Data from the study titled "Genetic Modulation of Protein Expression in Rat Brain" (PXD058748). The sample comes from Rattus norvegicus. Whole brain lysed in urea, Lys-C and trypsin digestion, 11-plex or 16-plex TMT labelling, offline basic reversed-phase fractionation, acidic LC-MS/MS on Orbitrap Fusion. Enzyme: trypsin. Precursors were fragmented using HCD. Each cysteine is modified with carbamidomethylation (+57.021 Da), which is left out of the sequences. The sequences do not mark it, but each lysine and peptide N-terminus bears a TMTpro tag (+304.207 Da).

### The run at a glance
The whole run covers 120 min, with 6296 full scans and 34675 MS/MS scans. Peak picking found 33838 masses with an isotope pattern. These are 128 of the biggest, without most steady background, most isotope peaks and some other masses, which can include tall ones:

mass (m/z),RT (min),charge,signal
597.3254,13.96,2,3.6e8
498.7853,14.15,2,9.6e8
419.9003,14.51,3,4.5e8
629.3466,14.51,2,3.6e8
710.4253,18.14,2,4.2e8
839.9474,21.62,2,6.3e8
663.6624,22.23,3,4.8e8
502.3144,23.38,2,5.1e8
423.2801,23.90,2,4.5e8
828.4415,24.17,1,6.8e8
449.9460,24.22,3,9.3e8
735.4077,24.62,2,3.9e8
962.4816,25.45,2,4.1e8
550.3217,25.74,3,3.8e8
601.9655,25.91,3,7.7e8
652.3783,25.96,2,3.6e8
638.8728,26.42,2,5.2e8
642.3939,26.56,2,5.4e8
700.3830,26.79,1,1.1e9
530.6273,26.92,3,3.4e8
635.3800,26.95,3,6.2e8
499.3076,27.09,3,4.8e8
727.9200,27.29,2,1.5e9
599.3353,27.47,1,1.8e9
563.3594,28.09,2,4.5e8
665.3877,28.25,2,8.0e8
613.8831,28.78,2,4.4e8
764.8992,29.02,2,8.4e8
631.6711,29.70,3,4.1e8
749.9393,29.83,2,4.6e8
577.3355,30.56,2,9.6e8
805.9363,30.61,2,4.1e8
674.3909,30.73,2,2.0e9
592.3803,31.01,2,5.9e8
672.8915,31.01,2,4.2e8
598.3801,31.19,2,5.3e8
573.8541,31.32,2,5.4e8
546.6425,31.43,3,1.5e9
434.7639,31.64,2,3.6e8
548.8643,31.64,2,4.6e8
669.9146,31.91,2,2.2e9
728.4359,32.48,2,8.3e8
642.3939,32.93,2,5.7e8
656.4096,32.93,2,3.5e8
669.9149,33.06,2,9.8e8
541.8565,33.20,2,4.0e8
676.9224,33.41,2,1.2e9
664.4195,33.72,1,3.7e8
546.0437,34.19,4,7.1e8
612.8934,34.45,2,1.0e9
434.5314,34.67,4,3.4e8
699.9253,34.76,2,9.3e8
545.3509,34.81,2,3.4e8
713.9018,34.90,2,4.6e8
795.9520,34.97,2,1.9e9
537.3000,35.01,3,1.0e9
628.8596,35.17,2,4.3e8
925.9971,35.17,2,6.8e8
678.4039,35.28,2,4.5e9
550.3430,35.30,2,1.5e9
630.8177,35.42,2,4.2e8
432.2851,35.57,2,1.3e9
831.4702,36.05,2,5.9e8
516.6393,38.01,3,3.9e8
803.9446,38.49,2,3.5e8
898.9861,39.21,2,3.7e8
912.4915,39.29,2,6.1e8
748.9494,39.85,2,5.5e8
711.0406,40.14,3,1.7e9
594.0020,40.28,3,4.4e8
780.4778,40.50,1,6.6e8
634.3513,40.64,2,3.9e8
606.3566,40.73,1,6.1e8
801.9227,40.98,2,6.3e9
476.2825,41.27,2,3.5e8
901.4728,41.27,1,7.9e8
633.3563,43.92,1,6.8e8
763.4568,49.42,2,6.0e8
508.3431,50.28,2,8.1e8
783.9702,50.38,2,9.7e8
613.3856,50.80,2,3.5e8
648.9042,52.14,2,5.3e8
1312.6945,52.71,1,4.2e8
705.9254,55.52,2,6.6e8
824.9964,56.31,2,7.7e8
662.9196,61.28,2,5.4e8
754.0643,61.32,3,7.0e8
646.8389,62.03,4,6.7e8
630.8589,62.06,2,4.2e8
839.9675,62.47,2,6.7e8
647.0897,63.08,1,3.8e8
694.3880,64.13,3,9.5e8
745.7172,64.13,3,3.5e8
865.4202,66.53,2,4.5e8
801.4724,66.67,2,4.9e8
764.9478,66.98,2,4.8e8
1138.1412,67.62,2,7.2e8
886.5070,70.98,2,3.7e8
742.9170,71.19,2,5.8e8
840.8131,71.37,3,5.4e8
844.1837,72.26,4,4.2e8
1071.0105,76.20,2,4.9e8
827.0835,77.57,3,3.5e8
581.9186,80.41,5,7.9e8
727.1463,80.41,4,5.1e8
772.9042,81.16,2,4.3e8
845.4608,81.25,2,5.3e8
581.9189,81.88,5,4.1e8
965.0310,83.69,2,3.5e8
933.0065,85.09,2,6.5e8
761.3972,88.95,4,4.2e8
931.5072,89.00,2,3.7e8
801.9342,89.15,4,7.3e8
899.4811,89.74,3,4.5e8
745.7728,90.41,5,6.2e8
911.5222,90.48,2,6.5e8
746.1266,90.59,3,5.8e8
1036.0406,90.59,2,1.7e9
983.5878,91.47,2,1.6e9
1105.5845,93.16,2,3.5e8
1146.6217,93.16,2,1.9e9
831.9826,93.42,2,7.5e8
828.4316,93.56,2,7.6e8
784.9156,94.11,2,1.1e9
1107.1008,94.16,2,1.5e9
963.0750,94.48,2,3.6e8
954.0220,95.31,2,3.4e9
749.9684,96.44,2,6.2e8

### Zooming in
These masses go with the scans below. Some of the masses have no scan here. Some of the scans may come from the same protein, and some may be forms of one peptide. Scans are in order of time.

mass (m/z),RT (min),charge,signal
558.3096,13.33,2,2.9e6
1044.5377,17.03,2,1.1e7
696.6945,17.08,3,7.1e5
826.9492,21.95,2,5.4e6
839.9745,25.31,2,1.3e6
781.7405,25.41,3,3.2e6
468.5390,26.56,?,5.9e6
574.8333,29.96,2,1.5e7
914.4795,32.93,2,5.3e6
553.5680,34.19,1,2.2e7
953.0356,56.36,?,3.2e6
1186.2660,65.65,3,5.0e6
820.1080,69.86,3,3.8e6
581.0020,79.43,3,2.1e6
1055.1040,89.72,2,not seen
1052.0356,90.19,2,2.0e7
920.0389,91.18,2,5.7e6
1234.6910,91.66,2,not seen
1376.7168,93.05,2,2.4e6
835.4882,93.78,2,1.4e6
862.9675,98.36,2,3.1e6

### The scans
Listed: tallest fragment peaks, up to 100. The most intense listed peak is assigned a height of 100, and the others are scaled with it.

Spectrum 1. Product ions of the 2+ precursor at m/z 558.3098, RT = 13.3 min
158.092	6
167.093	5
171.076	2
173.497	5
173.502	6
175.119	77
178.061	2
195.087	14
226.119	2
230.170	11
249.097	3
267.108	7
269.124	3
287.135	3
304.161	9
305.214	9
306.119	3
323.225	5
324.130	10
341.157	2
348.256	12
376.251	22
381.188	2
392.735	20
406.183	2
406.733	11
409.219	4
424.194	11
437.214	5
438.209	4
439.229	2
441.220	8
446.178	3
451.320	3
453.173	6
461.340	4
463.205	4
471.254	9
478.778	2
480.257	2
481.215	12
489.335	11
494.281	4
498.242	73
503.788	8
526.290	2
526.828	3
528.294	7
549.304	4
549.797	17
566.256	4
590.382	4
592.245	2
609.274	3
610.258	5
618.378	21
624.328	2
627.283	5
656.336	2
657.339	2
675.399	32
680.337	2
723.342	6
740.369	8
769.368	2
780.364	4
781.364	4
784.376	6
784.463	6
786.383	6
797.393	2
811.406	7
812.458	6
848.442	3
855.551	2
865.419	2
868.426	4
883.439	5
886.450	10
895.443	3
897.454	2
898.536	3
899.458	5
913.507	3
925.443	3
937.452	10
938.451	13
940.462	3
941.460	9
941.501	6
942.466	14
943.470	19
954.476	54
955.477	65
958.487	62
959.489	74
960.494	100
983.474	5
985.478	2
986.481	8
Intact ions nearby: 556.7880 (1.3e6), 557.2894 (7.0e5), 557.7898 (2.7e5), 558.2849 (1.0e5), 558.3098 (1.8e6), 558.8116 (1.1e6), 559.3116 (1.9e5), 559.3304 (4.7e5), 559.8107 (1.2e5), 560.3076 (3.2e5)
Peptide: ALEGHER, probability 99%
From: E3 ubiquitin-protein ligase synoviolin (Syvn1, A6HZC0)
Peak identities:
  158.09 y_1-NH3
  175.12 y_1
  287.14 y_2-NH3
  304.16 y_2
  305.21 intact tag
  306.12 internal EGH-H2O
  324.13 internal EGH
  348.26 a_1
  376.25 b_1
  406.73 b_5 2+
  424.19 y_3-NH3
  437.21 internal LEGH
  441.22 y_3
  453.17 internal EGHE
  461.34 a_2
  471.25 b_6 2+
  481.22 y_4-NH3
  489.34 b_2
  498.24 y_4
  549.30 precursor-H2O 2+
  549.80 precursor-NH3 2+
  590.38 a_3
  609.27 y_5-H2O
  610.26 y_5-NH3
  618.38 b_3
  627.28 y_5
  675.40 b_4
  723.34 y_6-NH3
  740.37 y_6
  784.46 a_5
  812.46 b_5
  913.51 a_6
  941.50 b_6

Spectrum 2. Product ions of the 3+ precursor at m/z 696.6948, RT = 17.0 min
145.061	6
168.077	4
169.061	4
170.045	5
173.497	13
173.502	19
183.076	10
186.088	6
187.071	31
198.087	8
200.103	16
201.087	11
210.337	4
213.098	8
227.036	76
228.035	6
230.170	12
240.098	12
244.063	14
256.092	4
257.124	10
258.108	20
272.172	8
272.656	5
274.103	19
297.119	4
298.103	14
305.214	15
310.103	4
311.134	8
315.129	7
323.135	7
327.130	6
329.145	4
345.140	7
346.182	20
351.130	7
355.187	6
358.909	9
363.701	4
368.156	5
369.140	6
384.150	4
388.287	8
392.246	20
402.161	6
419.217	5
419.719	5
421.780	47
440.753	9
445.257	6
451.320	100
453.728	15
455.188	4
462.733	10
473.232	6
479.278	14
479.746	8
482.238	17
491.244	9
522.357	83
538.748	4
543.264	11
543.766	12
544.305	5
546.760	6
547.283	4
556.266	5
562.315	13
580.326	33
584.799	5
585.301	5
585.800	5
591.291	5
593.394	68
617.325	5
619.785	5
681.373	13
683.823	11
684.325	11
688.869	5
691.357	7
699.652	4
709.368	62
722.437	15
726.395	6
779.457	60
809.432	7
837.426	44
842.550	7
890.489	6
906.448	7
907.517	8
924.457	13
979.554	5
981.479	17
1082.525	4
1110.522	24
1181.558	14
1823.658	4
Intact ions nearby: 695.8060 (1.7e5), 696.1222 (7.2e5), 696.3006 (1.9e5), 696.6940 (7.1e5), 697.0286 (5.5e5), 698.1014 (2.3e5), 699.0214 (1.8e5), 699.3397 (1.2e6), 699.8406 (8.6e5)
Peptide: SSTEQSGEAQGEAAK, probability 99%
From: cAMP-dependent protein kinase inhibitor alpha (Pkia, P63249)
Peak identities:
  145.06 internal SG
  169.06 internal GE-H2O
  183.08 internal EA-H2O
  186.09 internal QG
  187.07 internal GE
  200.10 internal AQ
  201.09 internal EA
  240.10 internal EQ-H2O
  256.09 internal SGE-H2O
  257.12 internal AQG
  258.11 internal EQ
  274.10 internal SGE
  297.12 internal QGE-H2O
  305.21 intact tag
  311.13 internal EAQ-H2O
  315.13 internal QGE
  327.13 internal EQS-H2O
  329.15 internal EAQ
  345.14 internal EQS
  392.25 b_1
  402.16 internal EQSG
  445.26 y_6-H2O 2+
  451.32 y_1
  479.28 b_2
  522.36 y_2
  562.32 b_3-H2O
  580.33 b_3
  593.39 y_3
  617.33 y_10-H2O 2+
  681.37 a_4
  691.36 b_4-H2O
  709.37 b_4
  722.44 y_4
  779.46 y_5
  809.43 a_5
  837.43 b_5
  890.49 y_6-NH3
  906.45 b_6-H2O
  907.52 y_6
  924.46 b_6
  981.48 b_7
  1082.53 a_8
  1110.52 b_8
  1181.56 b_9

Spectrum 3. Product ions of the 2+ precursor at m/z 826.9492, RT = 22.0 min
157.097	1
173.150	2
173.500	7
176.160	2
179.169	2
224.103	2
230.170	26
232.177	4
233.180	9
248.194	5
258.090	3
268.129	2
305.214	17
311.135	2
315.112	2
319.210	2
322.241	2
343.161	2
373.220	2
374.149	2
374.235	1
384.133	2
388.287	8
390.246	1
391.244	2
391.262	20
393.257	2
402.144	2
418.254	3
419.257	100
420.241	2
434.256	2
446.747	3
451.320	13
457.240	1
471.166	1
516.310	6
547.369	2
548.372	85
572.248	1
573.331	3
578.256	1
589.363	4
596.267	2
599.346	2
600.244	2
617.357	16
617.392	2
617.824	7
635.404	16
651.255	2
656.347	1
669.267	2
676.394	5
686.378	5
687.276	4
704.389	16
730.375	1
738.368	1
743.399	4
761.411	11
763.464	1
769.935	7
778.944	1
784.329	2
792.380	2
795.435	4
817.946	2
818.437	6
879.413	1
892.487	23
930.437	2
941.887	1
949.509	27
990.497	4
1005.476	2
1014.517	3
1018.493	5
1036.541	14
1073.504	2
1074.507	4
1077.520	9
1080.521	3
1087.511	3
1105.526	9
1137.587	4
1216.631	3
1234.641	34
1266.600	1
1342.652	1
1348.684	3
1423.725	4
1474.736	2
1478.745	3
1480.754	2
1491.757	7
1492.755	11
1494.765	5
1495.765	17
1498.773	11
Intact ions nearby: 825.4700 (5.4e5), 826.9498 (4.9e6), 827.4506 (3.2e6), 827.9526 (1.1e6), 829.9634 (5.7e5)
Peptide: NPTSGPCSPK, probability 99%
From: Complement C4 (C4, P08649)
Peak identities:
  258.09 internal PC
  305.21 intact tag
  315.11 internal GPC
  343.16 internal PTSG
  391.26 a_1
  402.14 internal SGPC
  419.26 b_1
  446.75 y_5 2+
  451.32 y_1
  516.31 b_2
  548.37 y_2
  589.36 a_3
  599.35 b_3-H2O
  600.24 internal PTSGPC
  617.36 b_3
  617.39 y_3-H2O
  617.82 y_9 2+
  635.40 y_3
  676.39 a_4
  686.38 b_4-H2O
  704.39 b_4
  743.40 b_5-H2O
  761.41 b_5
  795.44 y_4
  817.95 precursor-H2O 2+
  818.44 precursor-NH3 2+
  892.49 y_5
  949.51 y_6
  990.50 a_7
  1018.49 b_7
  1036.54 y_7
  1087.51 b_8-H2O
  1105.53 b_8
  1137.59 y_8
  1216.63 y_9-H2O
  1234.64 y_9

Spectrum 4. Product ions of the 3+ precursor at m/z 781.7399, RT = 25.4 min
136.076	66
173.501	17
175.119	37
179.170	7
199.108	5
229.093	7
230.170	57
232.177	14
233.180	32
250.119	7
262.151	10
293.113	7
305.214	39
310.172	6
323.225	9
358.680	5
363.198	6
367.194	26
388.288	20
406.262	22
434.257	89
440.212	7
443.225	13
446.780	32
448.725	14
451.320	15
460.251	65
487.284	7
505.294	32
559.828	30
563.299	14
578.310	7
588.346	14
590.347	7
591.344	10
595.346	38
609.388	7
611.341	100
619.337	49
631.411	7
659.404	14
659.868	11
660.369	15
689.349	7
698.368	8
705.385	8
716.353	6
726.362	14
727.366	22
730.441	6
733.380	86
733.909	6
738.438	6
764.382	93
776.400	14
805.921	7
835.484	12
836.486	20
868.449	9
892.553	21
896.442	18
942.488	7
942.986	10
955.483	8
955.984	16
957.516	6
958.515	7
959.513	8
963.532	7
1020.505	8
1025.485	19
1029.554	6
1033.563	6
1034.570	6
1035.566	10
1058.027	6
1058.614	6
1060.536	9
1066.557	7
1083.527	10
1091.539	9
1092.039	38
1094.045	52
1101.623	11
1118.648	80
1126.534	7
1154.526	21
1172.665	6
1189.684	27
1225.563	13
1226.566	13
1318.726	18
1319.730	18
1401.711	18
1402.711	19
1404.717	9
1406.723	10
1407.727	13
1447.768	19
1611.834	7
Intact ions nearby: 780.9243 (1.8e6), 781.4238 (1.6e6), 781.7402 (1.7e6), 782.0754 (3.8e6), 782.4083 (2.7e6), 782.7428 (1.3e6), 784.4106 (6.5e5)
Peptide: EANNYEEAPEKPTSR, probability 99%
From: Secretogranin-3 (Scg3, P47868)
Peak identities:
  136.08 imm Y
  175.12 y_1
  199.11 internal PT
  229.09 internal NN
  262.15 y_2
  293.11 internal YE
  305.21 intact tag
  363.20 y_3
  406.26 a_1
  434.26 b_1
  443.23 y_4-NH3
  446.78 y_5 2+
  460.25 y_4
  487.28 b_2-H2O
  505.29 b_2
  559.83 y_7 2+
  591.34 a_3
  595.35 y_8 2+
  619.34 b_3
  631.41 internal KPT
  659.40 internal PEK
  659.87 y_9 2+
  660.37 y_9 2+ iso1
  705.39 a_4
  716.35 b_4-NH3
  730.44 internal APEK
  733.38 b_4
  805.92 y_11 2+
  868.45 a_5
  892.55 y_5
  896.44 b_5
  942.49 b_11 2+
  942.99 b_11 2+ iso1
  955.48 y_14 2+
  955.98 y_14 2+ iso1
  1025.49 b_6
  1101.62 y_7-NH3
  1118.65 y_7
  1126.53 a_7
  1154.53 b_7
  1172.67 y_8-NH3
  1189.68 y_8
  1225.56 b_8
  1226.57 b_8 iso1
  1318.73 y_9
  1319.73 y_9 iso1
  1447.77 y_10

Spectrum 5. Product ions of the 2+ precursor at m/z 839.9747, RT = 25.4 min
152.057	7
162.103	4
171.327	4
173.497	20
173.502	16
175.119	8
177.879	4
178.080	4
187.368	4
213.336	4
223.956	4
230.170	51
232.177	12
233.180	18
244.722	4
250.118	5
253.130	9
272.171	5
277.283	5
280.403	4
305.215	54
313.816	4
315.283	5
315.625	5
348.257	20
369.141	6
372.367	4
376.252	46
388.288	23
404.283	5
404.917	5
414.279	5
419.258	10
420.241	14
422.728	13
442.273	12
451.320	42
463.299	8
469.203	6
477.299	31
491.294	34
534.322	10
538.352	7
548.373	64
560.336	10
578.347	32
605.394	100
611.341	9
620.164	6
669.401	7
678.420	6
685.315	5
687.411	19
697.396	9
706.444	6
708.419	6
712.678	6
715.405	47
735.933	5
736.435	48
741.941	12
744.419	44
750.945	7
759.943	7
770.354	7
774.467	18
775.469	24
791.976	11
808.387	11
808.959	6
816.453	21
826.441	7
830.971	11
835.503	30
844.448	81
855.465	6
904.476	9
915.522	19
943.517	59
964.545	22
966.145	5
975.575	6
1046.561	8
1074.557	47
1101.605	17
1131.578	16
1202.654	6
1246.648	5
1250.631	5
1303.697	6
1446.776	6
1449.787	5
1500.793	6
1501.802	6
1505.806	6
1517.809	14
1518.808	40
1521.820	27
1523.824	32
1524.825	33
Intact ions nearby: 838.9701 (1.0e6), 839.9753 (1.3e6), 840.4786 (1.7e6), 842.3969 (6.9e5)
Peptide: ATTHEVMGPK, probability 99%
From: Clathrin coat assembly protein AP180 (Snap91, Q05140)
Peak identities:
  305.22 intact tag
  348.26 a_1
  376.25 b_1
  422.73 b_5 2+
  451.32 y_1
  469.20 internal TTHE
  477.30 b_2
  548.37 y_2
  560.34 b_3-H2O
  578.35 b_3
  605.39 y_3
  687.41 a_4
  697.40 b_4-H2O
  715.41 b_4
  736.44 y_4
  816.45 a_5
  826.44 b_5-H2O
  830.97 precursor-H2O 2+
  835.50 y_5
  844.45 b_5
  915.52 a_6
  943.52 b_6
  964.55 y_6
  1046.56 a_7
  1074.56 b_7
  1101.61 y_7
  1131.58 b_8
  1202.65 y_8
  1303.70 y_9

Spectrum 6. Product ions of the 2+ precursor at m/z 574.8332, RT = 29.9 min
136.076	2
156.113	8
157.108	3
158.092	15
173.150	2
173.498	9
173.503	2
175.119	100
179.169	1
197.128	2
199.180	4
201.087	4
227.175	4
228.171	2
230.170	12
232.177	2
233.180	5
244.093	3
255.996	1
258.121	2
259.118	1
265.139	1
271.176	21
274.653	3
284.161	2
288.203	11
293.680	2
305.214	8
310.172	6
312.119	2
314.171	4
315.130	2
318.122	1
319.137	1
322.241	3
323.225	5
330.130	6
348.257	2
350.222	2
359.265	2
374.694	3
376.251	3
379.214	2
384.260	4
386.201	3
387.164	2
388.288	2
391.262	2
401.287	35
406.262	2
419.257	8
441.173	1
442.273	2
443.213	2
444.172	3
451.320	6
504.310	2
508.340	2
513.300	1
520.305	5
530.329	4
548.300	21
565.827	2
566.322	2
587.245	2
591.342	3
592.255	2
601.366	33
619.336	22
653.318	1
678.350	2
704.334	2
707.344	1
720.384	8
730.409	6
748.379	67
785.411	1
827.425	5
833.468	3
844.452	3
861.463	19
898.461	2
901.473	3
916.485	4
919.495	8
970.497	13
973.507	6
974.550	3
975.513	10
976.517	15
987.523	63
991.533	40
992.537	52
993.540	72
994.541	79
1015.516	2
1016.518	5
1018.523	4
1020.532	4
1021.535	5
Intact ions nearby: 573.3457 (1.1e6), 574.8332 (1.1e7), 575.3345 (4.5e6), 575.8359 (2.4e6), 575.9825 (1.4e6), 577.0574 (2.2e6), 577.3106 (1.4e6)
Peptide: NEAEILR, probability 60%; else NEAELLR, probability 35%
Mass alone cannot separate the I and L versions.
From: Kinesin heavy chain isoform 5C (Kif5c, P56536) (or a close relative)
Peak identities (best match):
  157.11 y_1-H2O
  158.09 y_1-NH3
  175.12 y_1
  199.18 internal IL-CO
  201.09 internal EA
  227.18 internal IL
  271.18 y_2-NH3
  288.20 y_2
  305.21 intact tag
  312.12 internal EAE-H2O
  314.17 internal AEI
  330.13 internal EAE
  384.26 y_3-NH3
  391.26 a_1
  401.29 y_3
  419.26 b_1
  443.21 internal EAEI
  513.30 y_4-NH3
  520.31 a_2
  530.33 y_4
  548.30 b_2
  565.83 precursor-H2O 2+
  566.32 precursor-NH3 2+
  591.34 a_3
  601.37 y_5
  619.34 b_3
  720.38 a_4
  730.41 y_6
  748.38 b_4
  833.47 a_5
  861.46 b_5
  974.55 b_6

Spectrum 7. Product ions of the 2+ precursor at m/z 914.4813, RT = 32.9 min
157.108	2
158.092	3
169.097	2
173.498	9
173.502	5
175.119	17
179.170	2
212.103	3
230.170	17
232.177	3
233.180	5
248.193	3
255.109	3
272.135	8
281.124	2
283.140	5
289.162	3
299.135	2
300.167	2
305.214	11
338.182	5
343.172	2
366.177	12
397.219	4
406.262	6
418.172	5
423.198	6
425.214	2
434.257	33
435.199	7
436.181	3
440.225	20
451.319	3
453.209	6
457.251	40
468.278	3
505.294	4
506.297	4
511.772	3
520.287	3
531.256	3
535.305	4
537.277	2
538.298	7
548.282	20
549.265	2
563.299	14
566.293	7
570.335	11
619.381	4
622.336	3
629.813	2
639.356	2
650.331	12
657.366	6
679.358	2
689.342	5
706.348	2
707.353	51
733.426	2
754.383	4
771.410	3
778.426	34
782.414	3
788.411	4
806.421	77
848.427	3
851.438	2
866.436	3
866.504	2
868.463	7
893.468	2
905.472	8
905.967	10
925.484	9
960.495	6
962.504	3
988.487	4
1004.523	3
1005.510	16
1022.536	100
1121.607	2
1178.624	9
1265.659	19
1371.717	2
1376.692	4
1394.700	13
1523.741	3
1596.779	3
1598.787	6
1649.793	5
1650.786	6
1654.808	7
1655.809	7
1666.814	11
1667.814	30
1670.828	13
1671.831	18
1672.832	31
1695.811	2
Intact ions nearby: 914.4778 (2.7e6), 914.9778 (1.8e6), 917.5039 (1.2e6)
Peptide: EESGVPGPNSLPANR, probability 99%
From: Equilibrative nucleoside transporter 1 (Slc29a1, O54698)
Peak identities:
  157.11 y_1-H2O
  158.09 y_1-NH3
  169.10 internal PA
  175.12 y_1
  212.10 internal PN
  272.14 y_2-NH3
  281.12 internal PNS-H2O
  283.14 internal PAN
  289.16 y_2
  299.14 internal PNS
  305.21 intact tag
  343.17 y_3-NH3
  366.18 internal PGPN
  406.26 a_1
  434.26 b_1
  440.23 y_4-NH3
  453.21 internal PGPNS
  457.25 y_4
  511.77 y_10 2+
  535.31 a_2
  563.30 b_2
  566.29 internal PGPNSL
  570.34 y_5
  622.34 a_3
  639.36 y_6-H2O
  650.33 b_3
  657.37 y_6
  679.36 a_4
  689.34 b_4-H2O
  707.35 b_4
  754.38 y_7-NH3
  771.41 y_7
  778.43 a_5
  788.41 b_5-H2O
  806.42 b_5
  851.44 y_8-NH3
  868.46 y_8
  905.47 precursor-H2O 2+
  905.97 precursor-NH3 2+
  925.48 y_9
  960.50 b_7
  1004.52 y_10-H2O
  1005.51 y_10-NH3
  1022.54 y_10
  1121.61 y_11
  1178.62 y_12
  1265.66 y_13
  1371.72 b_11
  1376.69 y_14-H2O
  1394.70 y_14

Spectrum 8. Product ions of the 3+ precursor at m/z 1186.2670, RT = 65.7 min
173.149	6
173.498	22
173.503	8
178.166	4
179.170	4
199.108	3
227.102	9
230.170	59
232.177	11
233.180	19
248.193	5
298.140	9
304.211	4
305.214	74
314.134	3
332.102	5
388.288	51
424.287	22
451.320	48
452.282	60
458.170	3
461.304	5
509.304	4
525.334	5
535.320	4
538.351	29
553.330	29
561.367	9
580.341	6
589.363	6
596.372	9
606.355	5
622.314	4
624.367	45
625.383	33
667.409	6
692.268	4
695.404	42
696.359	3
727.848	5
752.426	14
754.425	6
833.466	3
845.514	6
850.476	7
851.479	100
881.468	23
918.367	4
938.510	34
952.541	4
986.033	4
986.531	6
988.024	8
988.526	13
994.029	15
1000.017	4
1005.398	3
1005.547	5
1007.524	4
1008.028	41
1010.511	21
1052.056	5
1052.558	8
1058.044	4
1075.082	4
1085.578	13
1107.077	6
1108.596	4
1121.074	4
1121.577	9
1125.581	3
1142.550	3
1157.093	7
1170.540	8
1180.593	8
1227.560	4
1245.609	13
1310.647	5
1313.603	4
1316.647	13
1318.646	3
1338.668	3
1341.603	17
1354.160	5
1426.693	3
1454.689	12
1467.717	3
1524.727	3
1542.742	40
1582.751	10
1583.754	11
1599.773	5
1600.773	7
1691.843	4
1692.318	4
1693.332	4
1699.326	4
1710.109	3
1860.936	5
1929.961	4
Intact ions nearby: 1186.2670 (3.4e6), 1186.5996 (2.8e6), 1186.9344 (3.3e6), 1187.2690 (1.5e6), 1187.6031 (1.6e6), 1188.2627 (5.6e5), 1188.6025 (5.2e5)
Peptide: FTAAGEECGNIQKPEACFSPESSK, probability 99%
From: Afamin (Afm, P36953)
Peak identities:
  199.11 internal PE-CO
  227.10 internal PE
  298.14 internal PEA
  305.21 intact tag
  314.13 internal SPE
  332.10 internal CGN
  424.29 a_1
  451.32 y_1
  452.28 b_1
  458.17 internal PEAC
  525.33 a_2
  535.32 b_2-H2O
  538.35 y_2
  553.33 b_2
  561.37 internal QK
  596.37 a_3
  606.36 b_3-H2O
  624.37 b_3
  625.38 y_3
  667.41 a_4
  692.27 internal PEACFS
  695.40 b_4
  752.43 b_5
  754.43 y_4
  833.47 y_5-H2O
  851.48 y_5
  881.47 b_6
  938.51 y_6
  988.02 y_12 2+
  988.53 y_12 2+ iso1
  1008.03 b_13 2+
  1010.51 b_7
  1052.06 y_13 2+
  1052.56 y_13 2+ iso1
  1085.58 y_7
  1108.60 y_14 2+
  1121.07 b_15 2+
  1121.58 b_15 2+ iso1
  1142.55 a_8
  1170.54 b_8
  1180.59 precursor-NH3 3+
  1227.56 b_9
  1245.61 y_8
  1313.60 a_10
  1316.65 y_9
  1338.67 y_18 2+
  1341.60 b_10
  1426.69 a_11
  1454.69 b_11
  1524.73 y_11-H2O
  1542.74 y_11
  1582.75 b_12
  1583.75 b_12 iso1

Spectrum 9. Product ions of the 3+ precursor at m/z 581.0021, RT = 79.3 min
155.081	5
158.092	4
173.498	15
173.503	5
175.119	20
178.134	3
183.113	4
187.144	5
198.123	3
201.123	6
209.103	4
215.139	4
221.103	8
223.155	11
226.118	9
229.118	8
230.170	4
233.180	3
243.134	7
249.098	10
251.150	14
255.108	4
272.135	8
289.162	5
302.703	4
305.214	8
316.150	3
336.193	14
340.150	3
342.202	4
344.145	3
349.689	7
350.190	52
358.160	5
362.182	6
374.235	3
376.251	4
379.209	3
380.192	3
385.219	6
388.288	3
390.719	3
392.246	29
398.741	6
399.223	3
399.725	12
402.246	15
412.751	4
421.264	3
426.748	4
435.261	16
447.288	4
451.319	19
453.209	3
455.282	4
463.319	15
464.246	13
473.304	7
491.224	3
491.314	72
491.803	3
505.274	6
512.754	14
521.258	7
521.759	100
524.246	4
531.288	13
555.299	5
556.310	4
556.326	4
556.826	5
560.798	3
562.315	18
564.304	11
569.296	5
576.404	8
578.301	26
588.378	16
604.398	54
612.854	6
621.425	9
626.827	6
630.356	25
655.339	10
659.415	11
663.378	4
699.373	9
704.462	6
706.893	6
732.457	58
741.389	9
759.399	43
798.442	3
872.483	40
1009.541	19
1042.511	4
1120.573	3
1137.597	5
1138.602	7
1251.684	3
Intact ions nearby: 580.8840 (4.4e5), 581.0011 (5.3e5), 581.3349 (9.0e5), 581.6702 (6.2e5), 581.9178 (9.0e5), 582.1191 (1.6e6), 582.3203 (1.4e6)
Peptide: SVIQHLEVELNR, probability 99%
From: Kinesin heavy chain isoform 5C (Kif5c, P56536)
Peak identities:
  158.09 y_1-NH3
  175.12 y_1
  201.12 internal EV-CO
  215.14 internal LE-CO
  223.16 internal HL-CO
  229.12 internal EV
  243.13 internal LE
  251.15 internal HL
  272.14 y_2-NH3
  289.16 y_2
  305.21 intact tag
  340.15 internal EVE-H2O
  342.20 internal LEV
  358.16 internal EVE
  362.18 internal HLE-H2O
  379.21 internal IQH
  380.19 internal HLE
  385.22 y_3-NH3
  392.25 b_1
  402.25 y_3
  426.75 b_5-NH3 2+
  435.26 b_5 2+
  463.32 a_2
  473.30 b_2-H2O
  491.31 b_2
  491.80 b_6 2+
  505.27 y_8 2+
  531.29 y_4
  556.33 b_7 2+
  556.83 b_7 2+ iso1
  576.40 a_3
  604.40 b_3
  630.36 y_5
  704.46 a_4
  732.46 b_4
  741.39 y_6-H2O
  759.40 y_6
  872.48 y_7
  1009.54 y_8
  1120.57 y_9-NH3
  1137.60 y_9

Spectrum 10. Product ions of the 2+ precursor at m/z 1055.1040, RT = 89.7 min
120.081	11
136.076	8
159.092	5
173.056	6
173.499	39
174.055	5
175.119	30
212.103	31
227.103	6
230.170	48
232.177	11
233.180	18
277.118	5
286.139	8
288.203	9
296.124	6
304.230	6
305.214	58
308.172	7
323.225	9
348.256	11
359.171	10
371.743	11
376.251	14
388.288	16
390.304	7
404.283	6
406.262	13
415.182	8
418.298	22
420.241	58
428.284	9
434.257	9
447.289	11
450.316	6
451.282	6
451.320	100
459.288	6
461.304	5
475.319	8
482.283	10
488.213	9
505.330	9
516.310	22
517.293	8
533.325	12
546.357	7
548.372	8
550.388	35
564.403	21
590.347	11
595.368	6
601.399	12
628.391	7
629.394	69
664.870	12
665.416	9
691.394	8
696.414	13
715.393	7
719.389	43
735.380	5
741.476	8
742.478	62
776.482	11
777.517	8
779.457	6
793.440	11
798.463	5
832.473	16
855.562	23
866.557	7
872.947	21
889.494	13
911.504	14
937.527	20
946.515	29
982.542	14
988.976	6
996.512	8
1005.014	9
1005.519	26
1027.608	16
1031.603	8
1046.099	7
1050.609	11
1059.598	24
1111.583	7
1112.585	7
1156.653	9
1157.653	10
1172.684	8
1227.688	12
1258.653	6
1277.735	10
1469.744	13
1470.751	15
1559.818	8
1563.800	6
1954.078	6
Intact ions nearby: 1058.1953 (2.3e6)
Peptide: DLGEIGGIIGTNDVK, probability 99%
From: Kinesin heavy chain isoform 5C (Kif5c, P56536)
Peak identities:
  305.21 intact tag
  420.24 b_1
  451.32 y_1
  505.33 a_2
  517.29 y_7-NH3 2+
  533.33 b_2
  550.39 y_2
  590.35 b_3
  665.42 y_3
  691.39 a_4
  719.39 b_4
  779.46 y_4
  832.47 b_5
  889.49 b_6
  937.53 y_6
  946.52 b_7
  1031.60 a_8
  1046.10 precursor-H2O 2+
  1050.61 y_7
  1059.60 b_8
  1172.68 b_9
  1277.74 y_10
  1559.82 b_13

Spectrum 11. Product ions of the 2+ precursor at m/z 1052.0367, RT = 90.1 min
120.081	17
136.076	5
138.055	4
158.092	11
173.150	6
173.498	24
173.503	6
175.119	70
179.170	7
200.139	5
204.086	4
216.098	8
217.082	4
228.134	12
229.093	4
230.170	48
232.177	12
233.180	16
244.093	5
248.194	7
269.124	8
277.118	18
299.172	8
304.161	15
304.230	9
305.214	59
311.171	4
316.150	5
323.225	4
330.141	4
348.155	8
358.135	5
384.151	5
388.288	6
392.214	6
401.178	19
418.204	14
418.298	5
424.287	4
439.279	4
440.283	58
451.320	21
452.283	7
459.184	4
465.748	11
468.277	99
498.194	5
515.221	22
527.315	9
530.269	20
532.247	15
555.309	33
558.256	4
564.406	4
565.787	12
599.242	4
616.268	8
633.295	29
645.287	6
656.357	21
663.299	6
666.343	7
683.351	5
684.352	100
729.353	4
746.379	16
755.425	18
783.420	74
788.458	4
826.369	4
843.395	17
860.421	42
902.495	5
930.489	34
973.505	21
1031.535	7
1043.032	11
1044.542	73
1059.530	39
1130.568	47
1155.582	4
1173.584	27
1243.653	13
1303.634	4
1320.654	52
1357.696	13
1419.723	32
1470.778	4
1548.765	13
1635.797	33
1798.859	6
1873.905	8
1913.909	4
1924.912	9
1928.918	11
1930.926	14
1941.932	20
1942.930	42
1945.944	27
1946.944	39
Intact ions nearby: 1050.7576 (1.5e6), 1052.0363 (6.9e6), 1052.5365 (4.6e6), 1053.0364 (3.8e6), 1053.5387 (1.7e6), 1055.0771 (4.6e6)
Peptide: YSEVFEAINITNNER, probability 99%
From: Casein kinase II subunit alpha (Csnk2a2, F7FH41)
Peak identities:
  120.08 imm F
  136.08 imm Y
  158.09 y_1-NH3
  175.12 y_1
  200.14 internal IN-CO
  216.10 internal TN
  217.08 internal SE
  228.13 internal IN
  229.09 internal NN
  244.09 internal NE
  277.12 internal FE
  299.17 internal AIN
  304.16 y_2
  305.21 intact tag
  316.15 internal SEV
  330.14 internal TNN
  348.16 internal FEA
  358.14 internal NNE
  401.18 y_3-NH3
  418.20 y_3
  440.28 a_1
  459.18 internal TNNE
  468.28 b_1
  515.22 y_4-NH3
  527.32 a_2
  532.25 y_4
  555.31 b_2
  616.27 y_5-NH3
  633.30 y_5
  656.36 a_3
  666.34 b_3-H2O
  684.35 b_3
  729.35 y_6-NH3
  746.38 y_6
  755.43 a_4
  783.42 b_4
  843.40 y_7-NH3
  860.42 y_7
  902.50 a_5
  930.49 b_5
  973.51 y_8
  1031.54 a_6
  1043.03 precursor-H2O 2+
  1044.54 y_9
  1059.53 b_6
  1130.57 b_7
  1155.58 y_10-H2O
  1173.58 y_10
  1243.65 b_8
  1303.63 y_11-NH3
  1320.65 y_11
  1357.70 b_9
  1419.72 y_12
  1470.78 b_10
  1548.77 y_13
  1635.80 y_14

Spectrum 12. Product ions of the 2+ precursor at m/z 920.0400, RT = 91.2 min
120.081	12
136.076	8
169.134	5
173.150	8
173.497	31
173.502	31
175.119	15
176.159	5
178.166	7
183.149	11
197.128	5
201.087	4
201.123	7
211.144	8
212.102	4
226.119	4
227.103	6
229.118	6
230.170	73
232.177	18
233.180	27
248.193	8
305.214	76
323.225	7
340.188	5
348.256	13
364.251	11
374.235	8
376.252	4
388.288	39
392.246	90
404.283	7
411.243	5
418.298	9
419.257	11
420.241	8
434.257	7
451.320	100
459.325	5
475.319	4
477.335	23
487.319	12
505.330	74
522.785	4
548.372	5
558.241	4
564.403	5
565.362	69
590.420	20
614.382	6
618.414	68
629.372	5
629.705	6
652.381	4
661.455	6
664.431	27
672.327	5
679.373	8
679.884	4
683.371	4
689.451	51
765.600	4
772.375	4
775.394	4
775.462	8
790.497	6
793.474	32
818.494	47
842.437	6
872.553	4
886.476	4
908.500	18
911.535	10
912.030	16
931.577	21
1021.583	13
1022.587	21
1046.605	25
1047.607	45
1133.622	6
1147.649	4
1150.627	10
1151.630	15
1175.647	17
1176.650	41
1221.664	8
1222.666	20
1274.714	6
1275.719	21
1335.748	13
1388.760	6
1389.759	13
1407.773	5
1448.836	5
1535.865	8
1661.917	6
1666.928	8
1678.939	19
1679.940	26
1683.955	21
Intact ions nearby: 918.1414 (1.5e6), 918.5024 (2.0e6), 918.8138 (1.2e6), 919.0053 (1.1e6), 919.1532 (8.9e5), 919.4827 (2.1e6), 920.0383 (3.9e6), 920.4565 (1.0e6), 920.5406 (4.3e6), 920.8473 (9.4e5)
Peptide: SLLAELDEVNK, probability 99%
From: Occludin (Ocln, Q6P6T5)
Peak identities:
  201.09 internal AE
  201.12 internal LD-CO
  229.12 internal LD
  305.21 intact tag
  364.25 a_1
  392.25 b_1
  451.32 y_1
  477.34 a_2
  487.32 b_2-H2O
  505.33 b_2
  565.36 y_2
  590.42 a_3
  618.41 b_3
  661.46 a_4
  664.43 y_3
  689.45 b_4
  775.46 y_4-H2O
  790.50 a_5
  793.47 y_4
  818.49 b_5
  908.50 y_5
  931.58 b_6
  1021.58 y_6
  1046.61 b_7
  1147.65 a_8
  1150.63 y_7
  1175.65 b_8
  1221.66 y_8
  1274.71 b_9
  1388.76 b_10

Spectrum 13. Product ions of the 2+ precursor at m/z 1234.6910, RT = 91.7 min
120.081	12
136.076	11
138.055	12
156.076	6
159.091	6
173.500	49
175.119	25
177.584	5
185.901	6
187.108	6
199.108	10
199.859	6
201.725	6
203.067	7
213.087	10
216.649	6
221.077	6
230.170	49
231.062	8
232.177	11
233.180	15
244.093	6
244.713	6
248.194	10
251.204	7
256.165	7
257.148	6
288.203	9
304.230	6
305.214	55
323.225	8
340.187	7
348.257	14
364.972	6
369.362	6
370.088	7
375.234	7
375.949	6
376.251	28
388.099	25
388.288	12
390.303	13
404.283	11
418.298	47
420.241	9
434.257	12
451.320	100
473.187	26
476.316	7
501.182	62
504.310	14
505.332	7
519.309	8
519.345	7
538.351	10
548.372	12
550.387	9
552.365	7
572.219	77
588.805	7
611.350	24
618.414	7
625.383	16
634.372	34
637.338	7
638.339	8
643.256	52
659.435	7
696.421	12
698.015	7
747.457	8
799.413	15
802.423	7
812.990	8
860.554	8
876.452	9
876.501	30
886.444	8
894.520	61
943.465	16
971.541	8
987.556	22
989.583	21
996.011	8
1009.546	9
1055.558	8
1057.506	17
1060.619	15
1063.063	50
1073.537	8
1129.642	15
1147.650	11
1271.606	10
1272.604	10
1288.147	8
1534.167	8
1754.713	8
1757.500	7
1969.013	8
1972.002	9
Peptide: LTDLELASLAQDPTASSK, probability 99%
From: Ectopic P-granules 5 autophagy tethering factor (Epg5, A0A0G2JZ84)
Peak identities:
  305.21 intact tag
  390.30 a_1
  418.30 b_1
  451.32 y_1
  519.35 b_2
  538.35 y_2
  625.38 y_3
  634.37 b_3
  696.42 y_4
  747.46 b_4
  876.50 b_5
  894.52 y_6
  989.58 b_6
  1009.55 y_7
  1060.62 b_7
  1129.64 b_8-H2O
  1147.65 b_8

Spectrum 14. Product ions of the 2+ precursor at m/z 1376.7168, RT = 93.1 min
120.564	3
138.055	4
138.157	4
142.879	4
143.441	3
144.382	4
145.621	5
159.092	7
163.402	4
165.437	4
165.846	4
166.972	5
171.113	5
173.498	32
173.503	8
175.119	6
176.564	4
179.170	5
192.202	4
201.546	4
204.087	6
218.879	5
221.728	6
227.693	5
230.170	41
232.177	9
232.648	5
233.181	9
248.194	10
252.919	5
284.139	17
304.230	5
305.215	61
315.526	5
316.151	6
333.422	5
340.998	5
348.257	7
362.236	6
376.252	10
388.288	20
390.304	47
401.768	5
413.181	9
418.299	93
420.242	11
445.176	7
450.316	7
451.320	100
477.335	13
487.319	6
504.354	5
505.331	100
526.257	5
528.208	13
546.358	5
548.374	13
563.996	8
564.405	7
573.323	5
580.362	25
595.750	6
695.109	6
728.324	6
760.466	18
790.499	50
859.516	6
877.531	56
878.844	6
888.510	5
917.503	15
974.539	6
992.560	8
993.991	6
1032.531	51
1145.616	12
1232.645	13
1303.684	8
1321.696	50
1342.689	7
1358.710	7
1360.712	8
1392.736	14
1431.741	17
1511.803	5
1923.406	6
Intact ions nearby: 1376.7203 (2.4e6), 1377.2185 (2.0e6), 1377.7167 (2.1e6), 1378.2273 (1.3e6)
Peptide: LSPWEDLSQAPTMDSPLEK, probability 99%
From: Phospholipid phosphatase-related protein type 2 (Plppr2, Q6W5G4)
Peak identities:
  159.09 imm W
  284.14 internal PW
  305.22 intact tag
  316.15 internal DLS
  390.30 a_1
  413.18 internal PWE
  418.30 b_1
  445.18 internal PTMD
  451.32 y_1
  477.34 a_2
  487.32 b_2-H2O
  505.33 b_2
  528.21 internal PWED
  580.36 y_2
  728.32 internal PWEDLS
  790.50 y_4
  859.52 y_5-H2O
  877.53 y_5
  917.50 b_5
  974.54 y_6-H2O
  992.56 y_6
  1032.53 b_6
  1145.62 b_7
  1232.65 b_8
  1303.68 y_9-H2O
  1321.70 y_9
  1342.69 b_9-H2O
  1360.71 b_9
  1392.74 y_10
  1431.74 b_10

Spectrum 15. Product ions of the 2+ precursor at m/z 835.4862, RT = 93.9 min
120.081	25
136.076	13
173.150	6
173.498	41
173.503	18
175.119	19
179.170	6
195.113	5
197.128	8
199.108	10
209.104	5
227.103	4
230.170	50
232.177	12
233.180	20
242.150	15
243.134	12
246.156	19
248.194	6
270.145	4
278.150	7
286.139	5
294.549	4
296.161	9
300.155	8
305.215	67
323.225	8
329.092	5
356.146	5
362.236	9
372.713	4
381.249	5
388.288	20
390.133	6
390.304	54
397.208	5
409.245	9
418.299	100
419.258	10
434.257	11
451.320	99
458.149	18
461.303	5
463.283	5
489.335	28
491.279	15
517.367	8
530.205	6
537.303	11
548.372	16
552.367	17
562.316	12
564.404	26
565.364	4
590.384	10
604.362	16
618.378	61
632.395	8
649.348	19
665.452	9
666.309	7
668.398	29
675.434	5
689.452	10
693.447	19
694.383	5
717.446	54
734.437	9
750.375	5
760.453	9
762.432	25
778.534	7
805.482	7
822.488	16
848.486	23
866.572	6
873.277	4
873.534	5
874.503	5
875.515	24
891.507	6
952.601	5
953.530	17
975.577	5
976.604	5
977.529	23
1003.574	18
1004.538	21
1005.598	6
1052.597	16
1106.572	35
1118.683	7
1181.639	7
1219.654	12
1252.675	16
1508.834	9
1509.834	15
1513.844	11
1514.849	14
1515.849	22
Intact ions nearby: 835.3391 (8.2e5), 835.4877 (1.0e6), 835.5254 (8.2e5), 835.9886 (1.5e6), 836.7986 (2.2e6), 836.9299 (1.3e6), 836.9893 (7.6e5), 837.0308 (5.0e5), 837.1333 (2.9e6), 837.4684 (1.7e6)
Peptide: IAEVMEELK, probability 99%
From: Kinase non-catalytic C-lobe domain-containing protein 1 (Kndc1, D4A8Q2)
Peak identities:
  300.16 internal AEV
  305.22 intact tag
  390.13 internal MEE
  390.30 a_1
  418.30 b_1
  451.32 y_1
  489.34 b_2
  564.40 y_2
  590.38 a_3
  618.38 b_3
  675.43 y_3-H2O
  689.45 a_4
  693.45 y_3
  717.45 b_4
  822.49 y_4
  848.49 b_5
  953.53 y_5
  977.53 b_6
  1052.60 y_6
  1106.57 b_7
  1181.64 y_7
  1219.65 b_8
  1252.68 y_8

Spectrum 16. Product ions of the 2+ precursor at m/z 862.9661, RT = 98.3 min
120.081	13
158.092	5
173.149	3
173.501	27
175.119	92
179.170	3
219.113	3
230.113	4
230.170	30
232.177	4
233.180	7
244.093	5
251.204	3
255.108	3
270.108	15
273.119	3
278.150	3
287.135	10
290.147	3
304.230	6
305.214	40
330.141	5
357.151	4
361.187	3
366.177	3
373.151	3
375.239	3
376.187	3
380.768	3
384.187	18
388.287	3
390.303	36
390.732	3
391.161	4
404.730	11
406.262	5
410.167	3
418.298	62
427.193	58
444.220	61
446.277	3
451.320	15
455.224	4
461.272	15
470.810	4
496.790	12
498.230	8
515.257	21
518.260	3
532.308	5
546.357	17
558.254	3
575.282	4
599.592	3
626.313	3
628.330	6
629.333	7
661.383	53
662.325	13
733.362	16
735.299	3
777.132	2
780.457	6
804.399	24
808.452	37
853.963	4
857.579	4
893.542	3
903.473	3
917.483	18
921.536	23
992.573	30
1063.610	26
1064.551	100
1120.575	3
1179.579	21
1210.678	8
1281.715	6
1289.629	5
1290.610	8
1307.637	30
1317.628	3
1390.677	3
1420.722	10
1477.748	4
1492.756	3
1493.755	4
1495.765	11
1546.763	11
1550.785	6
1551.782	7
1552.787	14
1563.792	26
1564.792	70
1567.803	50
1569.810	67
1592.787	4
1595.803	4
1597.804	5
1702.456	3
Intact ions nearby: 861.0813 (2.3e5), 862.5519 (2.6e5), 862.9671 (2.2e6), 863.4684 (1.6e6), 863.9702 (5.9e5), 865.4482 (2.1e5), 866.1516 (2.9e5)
Peptide: LQDFLAAFAPGDR, probability 99%
From: non-specific serine/threonine protein kinase (Mast3, A0A8I6A5R8)
Peak identities:
  120.08 imm F
  158.09 y_1-NH3
  175.12 y_1
  219.11 internal AF
  244.09 internal QD
  270.11 internal PGD
  273.12 y_2-NH3
  290.15 y_2
  305.21 intact tag
  330.14 y_3-NH3
  361.19 internal AAFA
  376.19 internal DFL
  390.30 a_1
  391.16 internal QDF
  418.30 b_1
  427.19 y_4-NH3
  444.22 y_4
  498.23 y_5-NH3
  515.26 y_5
  546.36 b_2
  661.38 b_3
  662.33 y_6
  733.36 y_7
  780.46 a_4
  804.40 y_8
  808.45 b_4
  853.96 precursor-H2O 2+
  893.54 a_5
  917.48 y_9
  921.54 b_5
  992.57 b_6
  1063.61 b_7
  1064.55 y_10
  1179.58 y_11
  1210.68 b_8
  1281.72 b_9
  1289.63 y_12-H2O
  1290.61 y_12-NH3
  1307.64 y_12

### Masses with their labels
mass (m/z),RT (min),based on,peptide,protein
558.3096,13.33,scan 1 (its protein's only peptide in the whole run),ALEGHER,Syvn1 (rests on one peptide)
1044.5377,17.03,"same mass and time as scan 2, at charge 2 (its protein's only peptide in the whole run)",SSTEQSGEAQGEAAK,Pkia (rests on one peptide)
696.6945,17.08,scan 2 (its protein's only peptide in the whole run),SSTEQSGEAQGEAAK,Pkia (rests on one peptide)
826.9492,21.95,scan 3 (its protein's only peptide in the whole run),NPTSGPCSPK,C4 (rests on one peptide)
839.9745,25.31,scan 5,ATTHEVMGPK,Snap91
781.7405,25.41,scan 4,EANNYEEAPEKPTSR,Scg3
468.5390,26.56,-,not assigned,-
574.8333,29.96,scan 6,NEAEILR (I or L uncertain),Kif5c (or a close relative)
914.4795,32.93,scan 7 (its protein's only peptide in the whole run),EESGVPGPNSLPANR,Slc29a1 (rests on one peptide)
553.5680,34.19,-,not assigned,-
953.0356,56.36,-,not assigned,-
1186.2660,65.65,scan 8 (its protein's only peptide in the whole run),FTAAGEECGNIQKPEACFSPESSK,Afm (rests on one peptide)
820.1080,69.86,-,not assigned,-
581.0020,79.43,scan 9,SVIQHLEVELNR,Kif5c
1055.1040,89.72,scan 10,DLGEIGGIIGTNDVK,Kif5c
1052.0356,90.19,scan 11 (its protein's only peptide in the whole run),YSEVFEAINITNNER,Csnk2a2 (rests on one peptide)
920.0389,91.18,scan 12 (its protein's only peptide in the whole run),SLLAELDEVNK,Ocln (rests on one peptide)
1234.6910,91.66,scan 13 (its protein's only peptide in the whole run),LTDLELASLAQDPTASSK,Epg5 (rests on one peptide)
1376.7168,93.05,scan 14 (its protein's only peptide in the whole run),LSPWEDLSQAPTMDSPLEK,Plppr2 (rests on one peptide)
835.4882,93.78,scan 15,IAEVMEELK,Kndc1
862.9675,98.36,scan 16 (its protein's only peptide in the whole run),LQDFLAAFAPGDR,Mast3 (rests on one peptide)

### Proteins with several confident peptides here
- Scans 6, 9 and 10: 3 peptides of Kinesin heavy chain isoform 5C (Kif5c, P56536). These scans cover residues 19-25, 358-369 and 556-570 of its 955 residues. 1 of the peptides could also come from a close relative.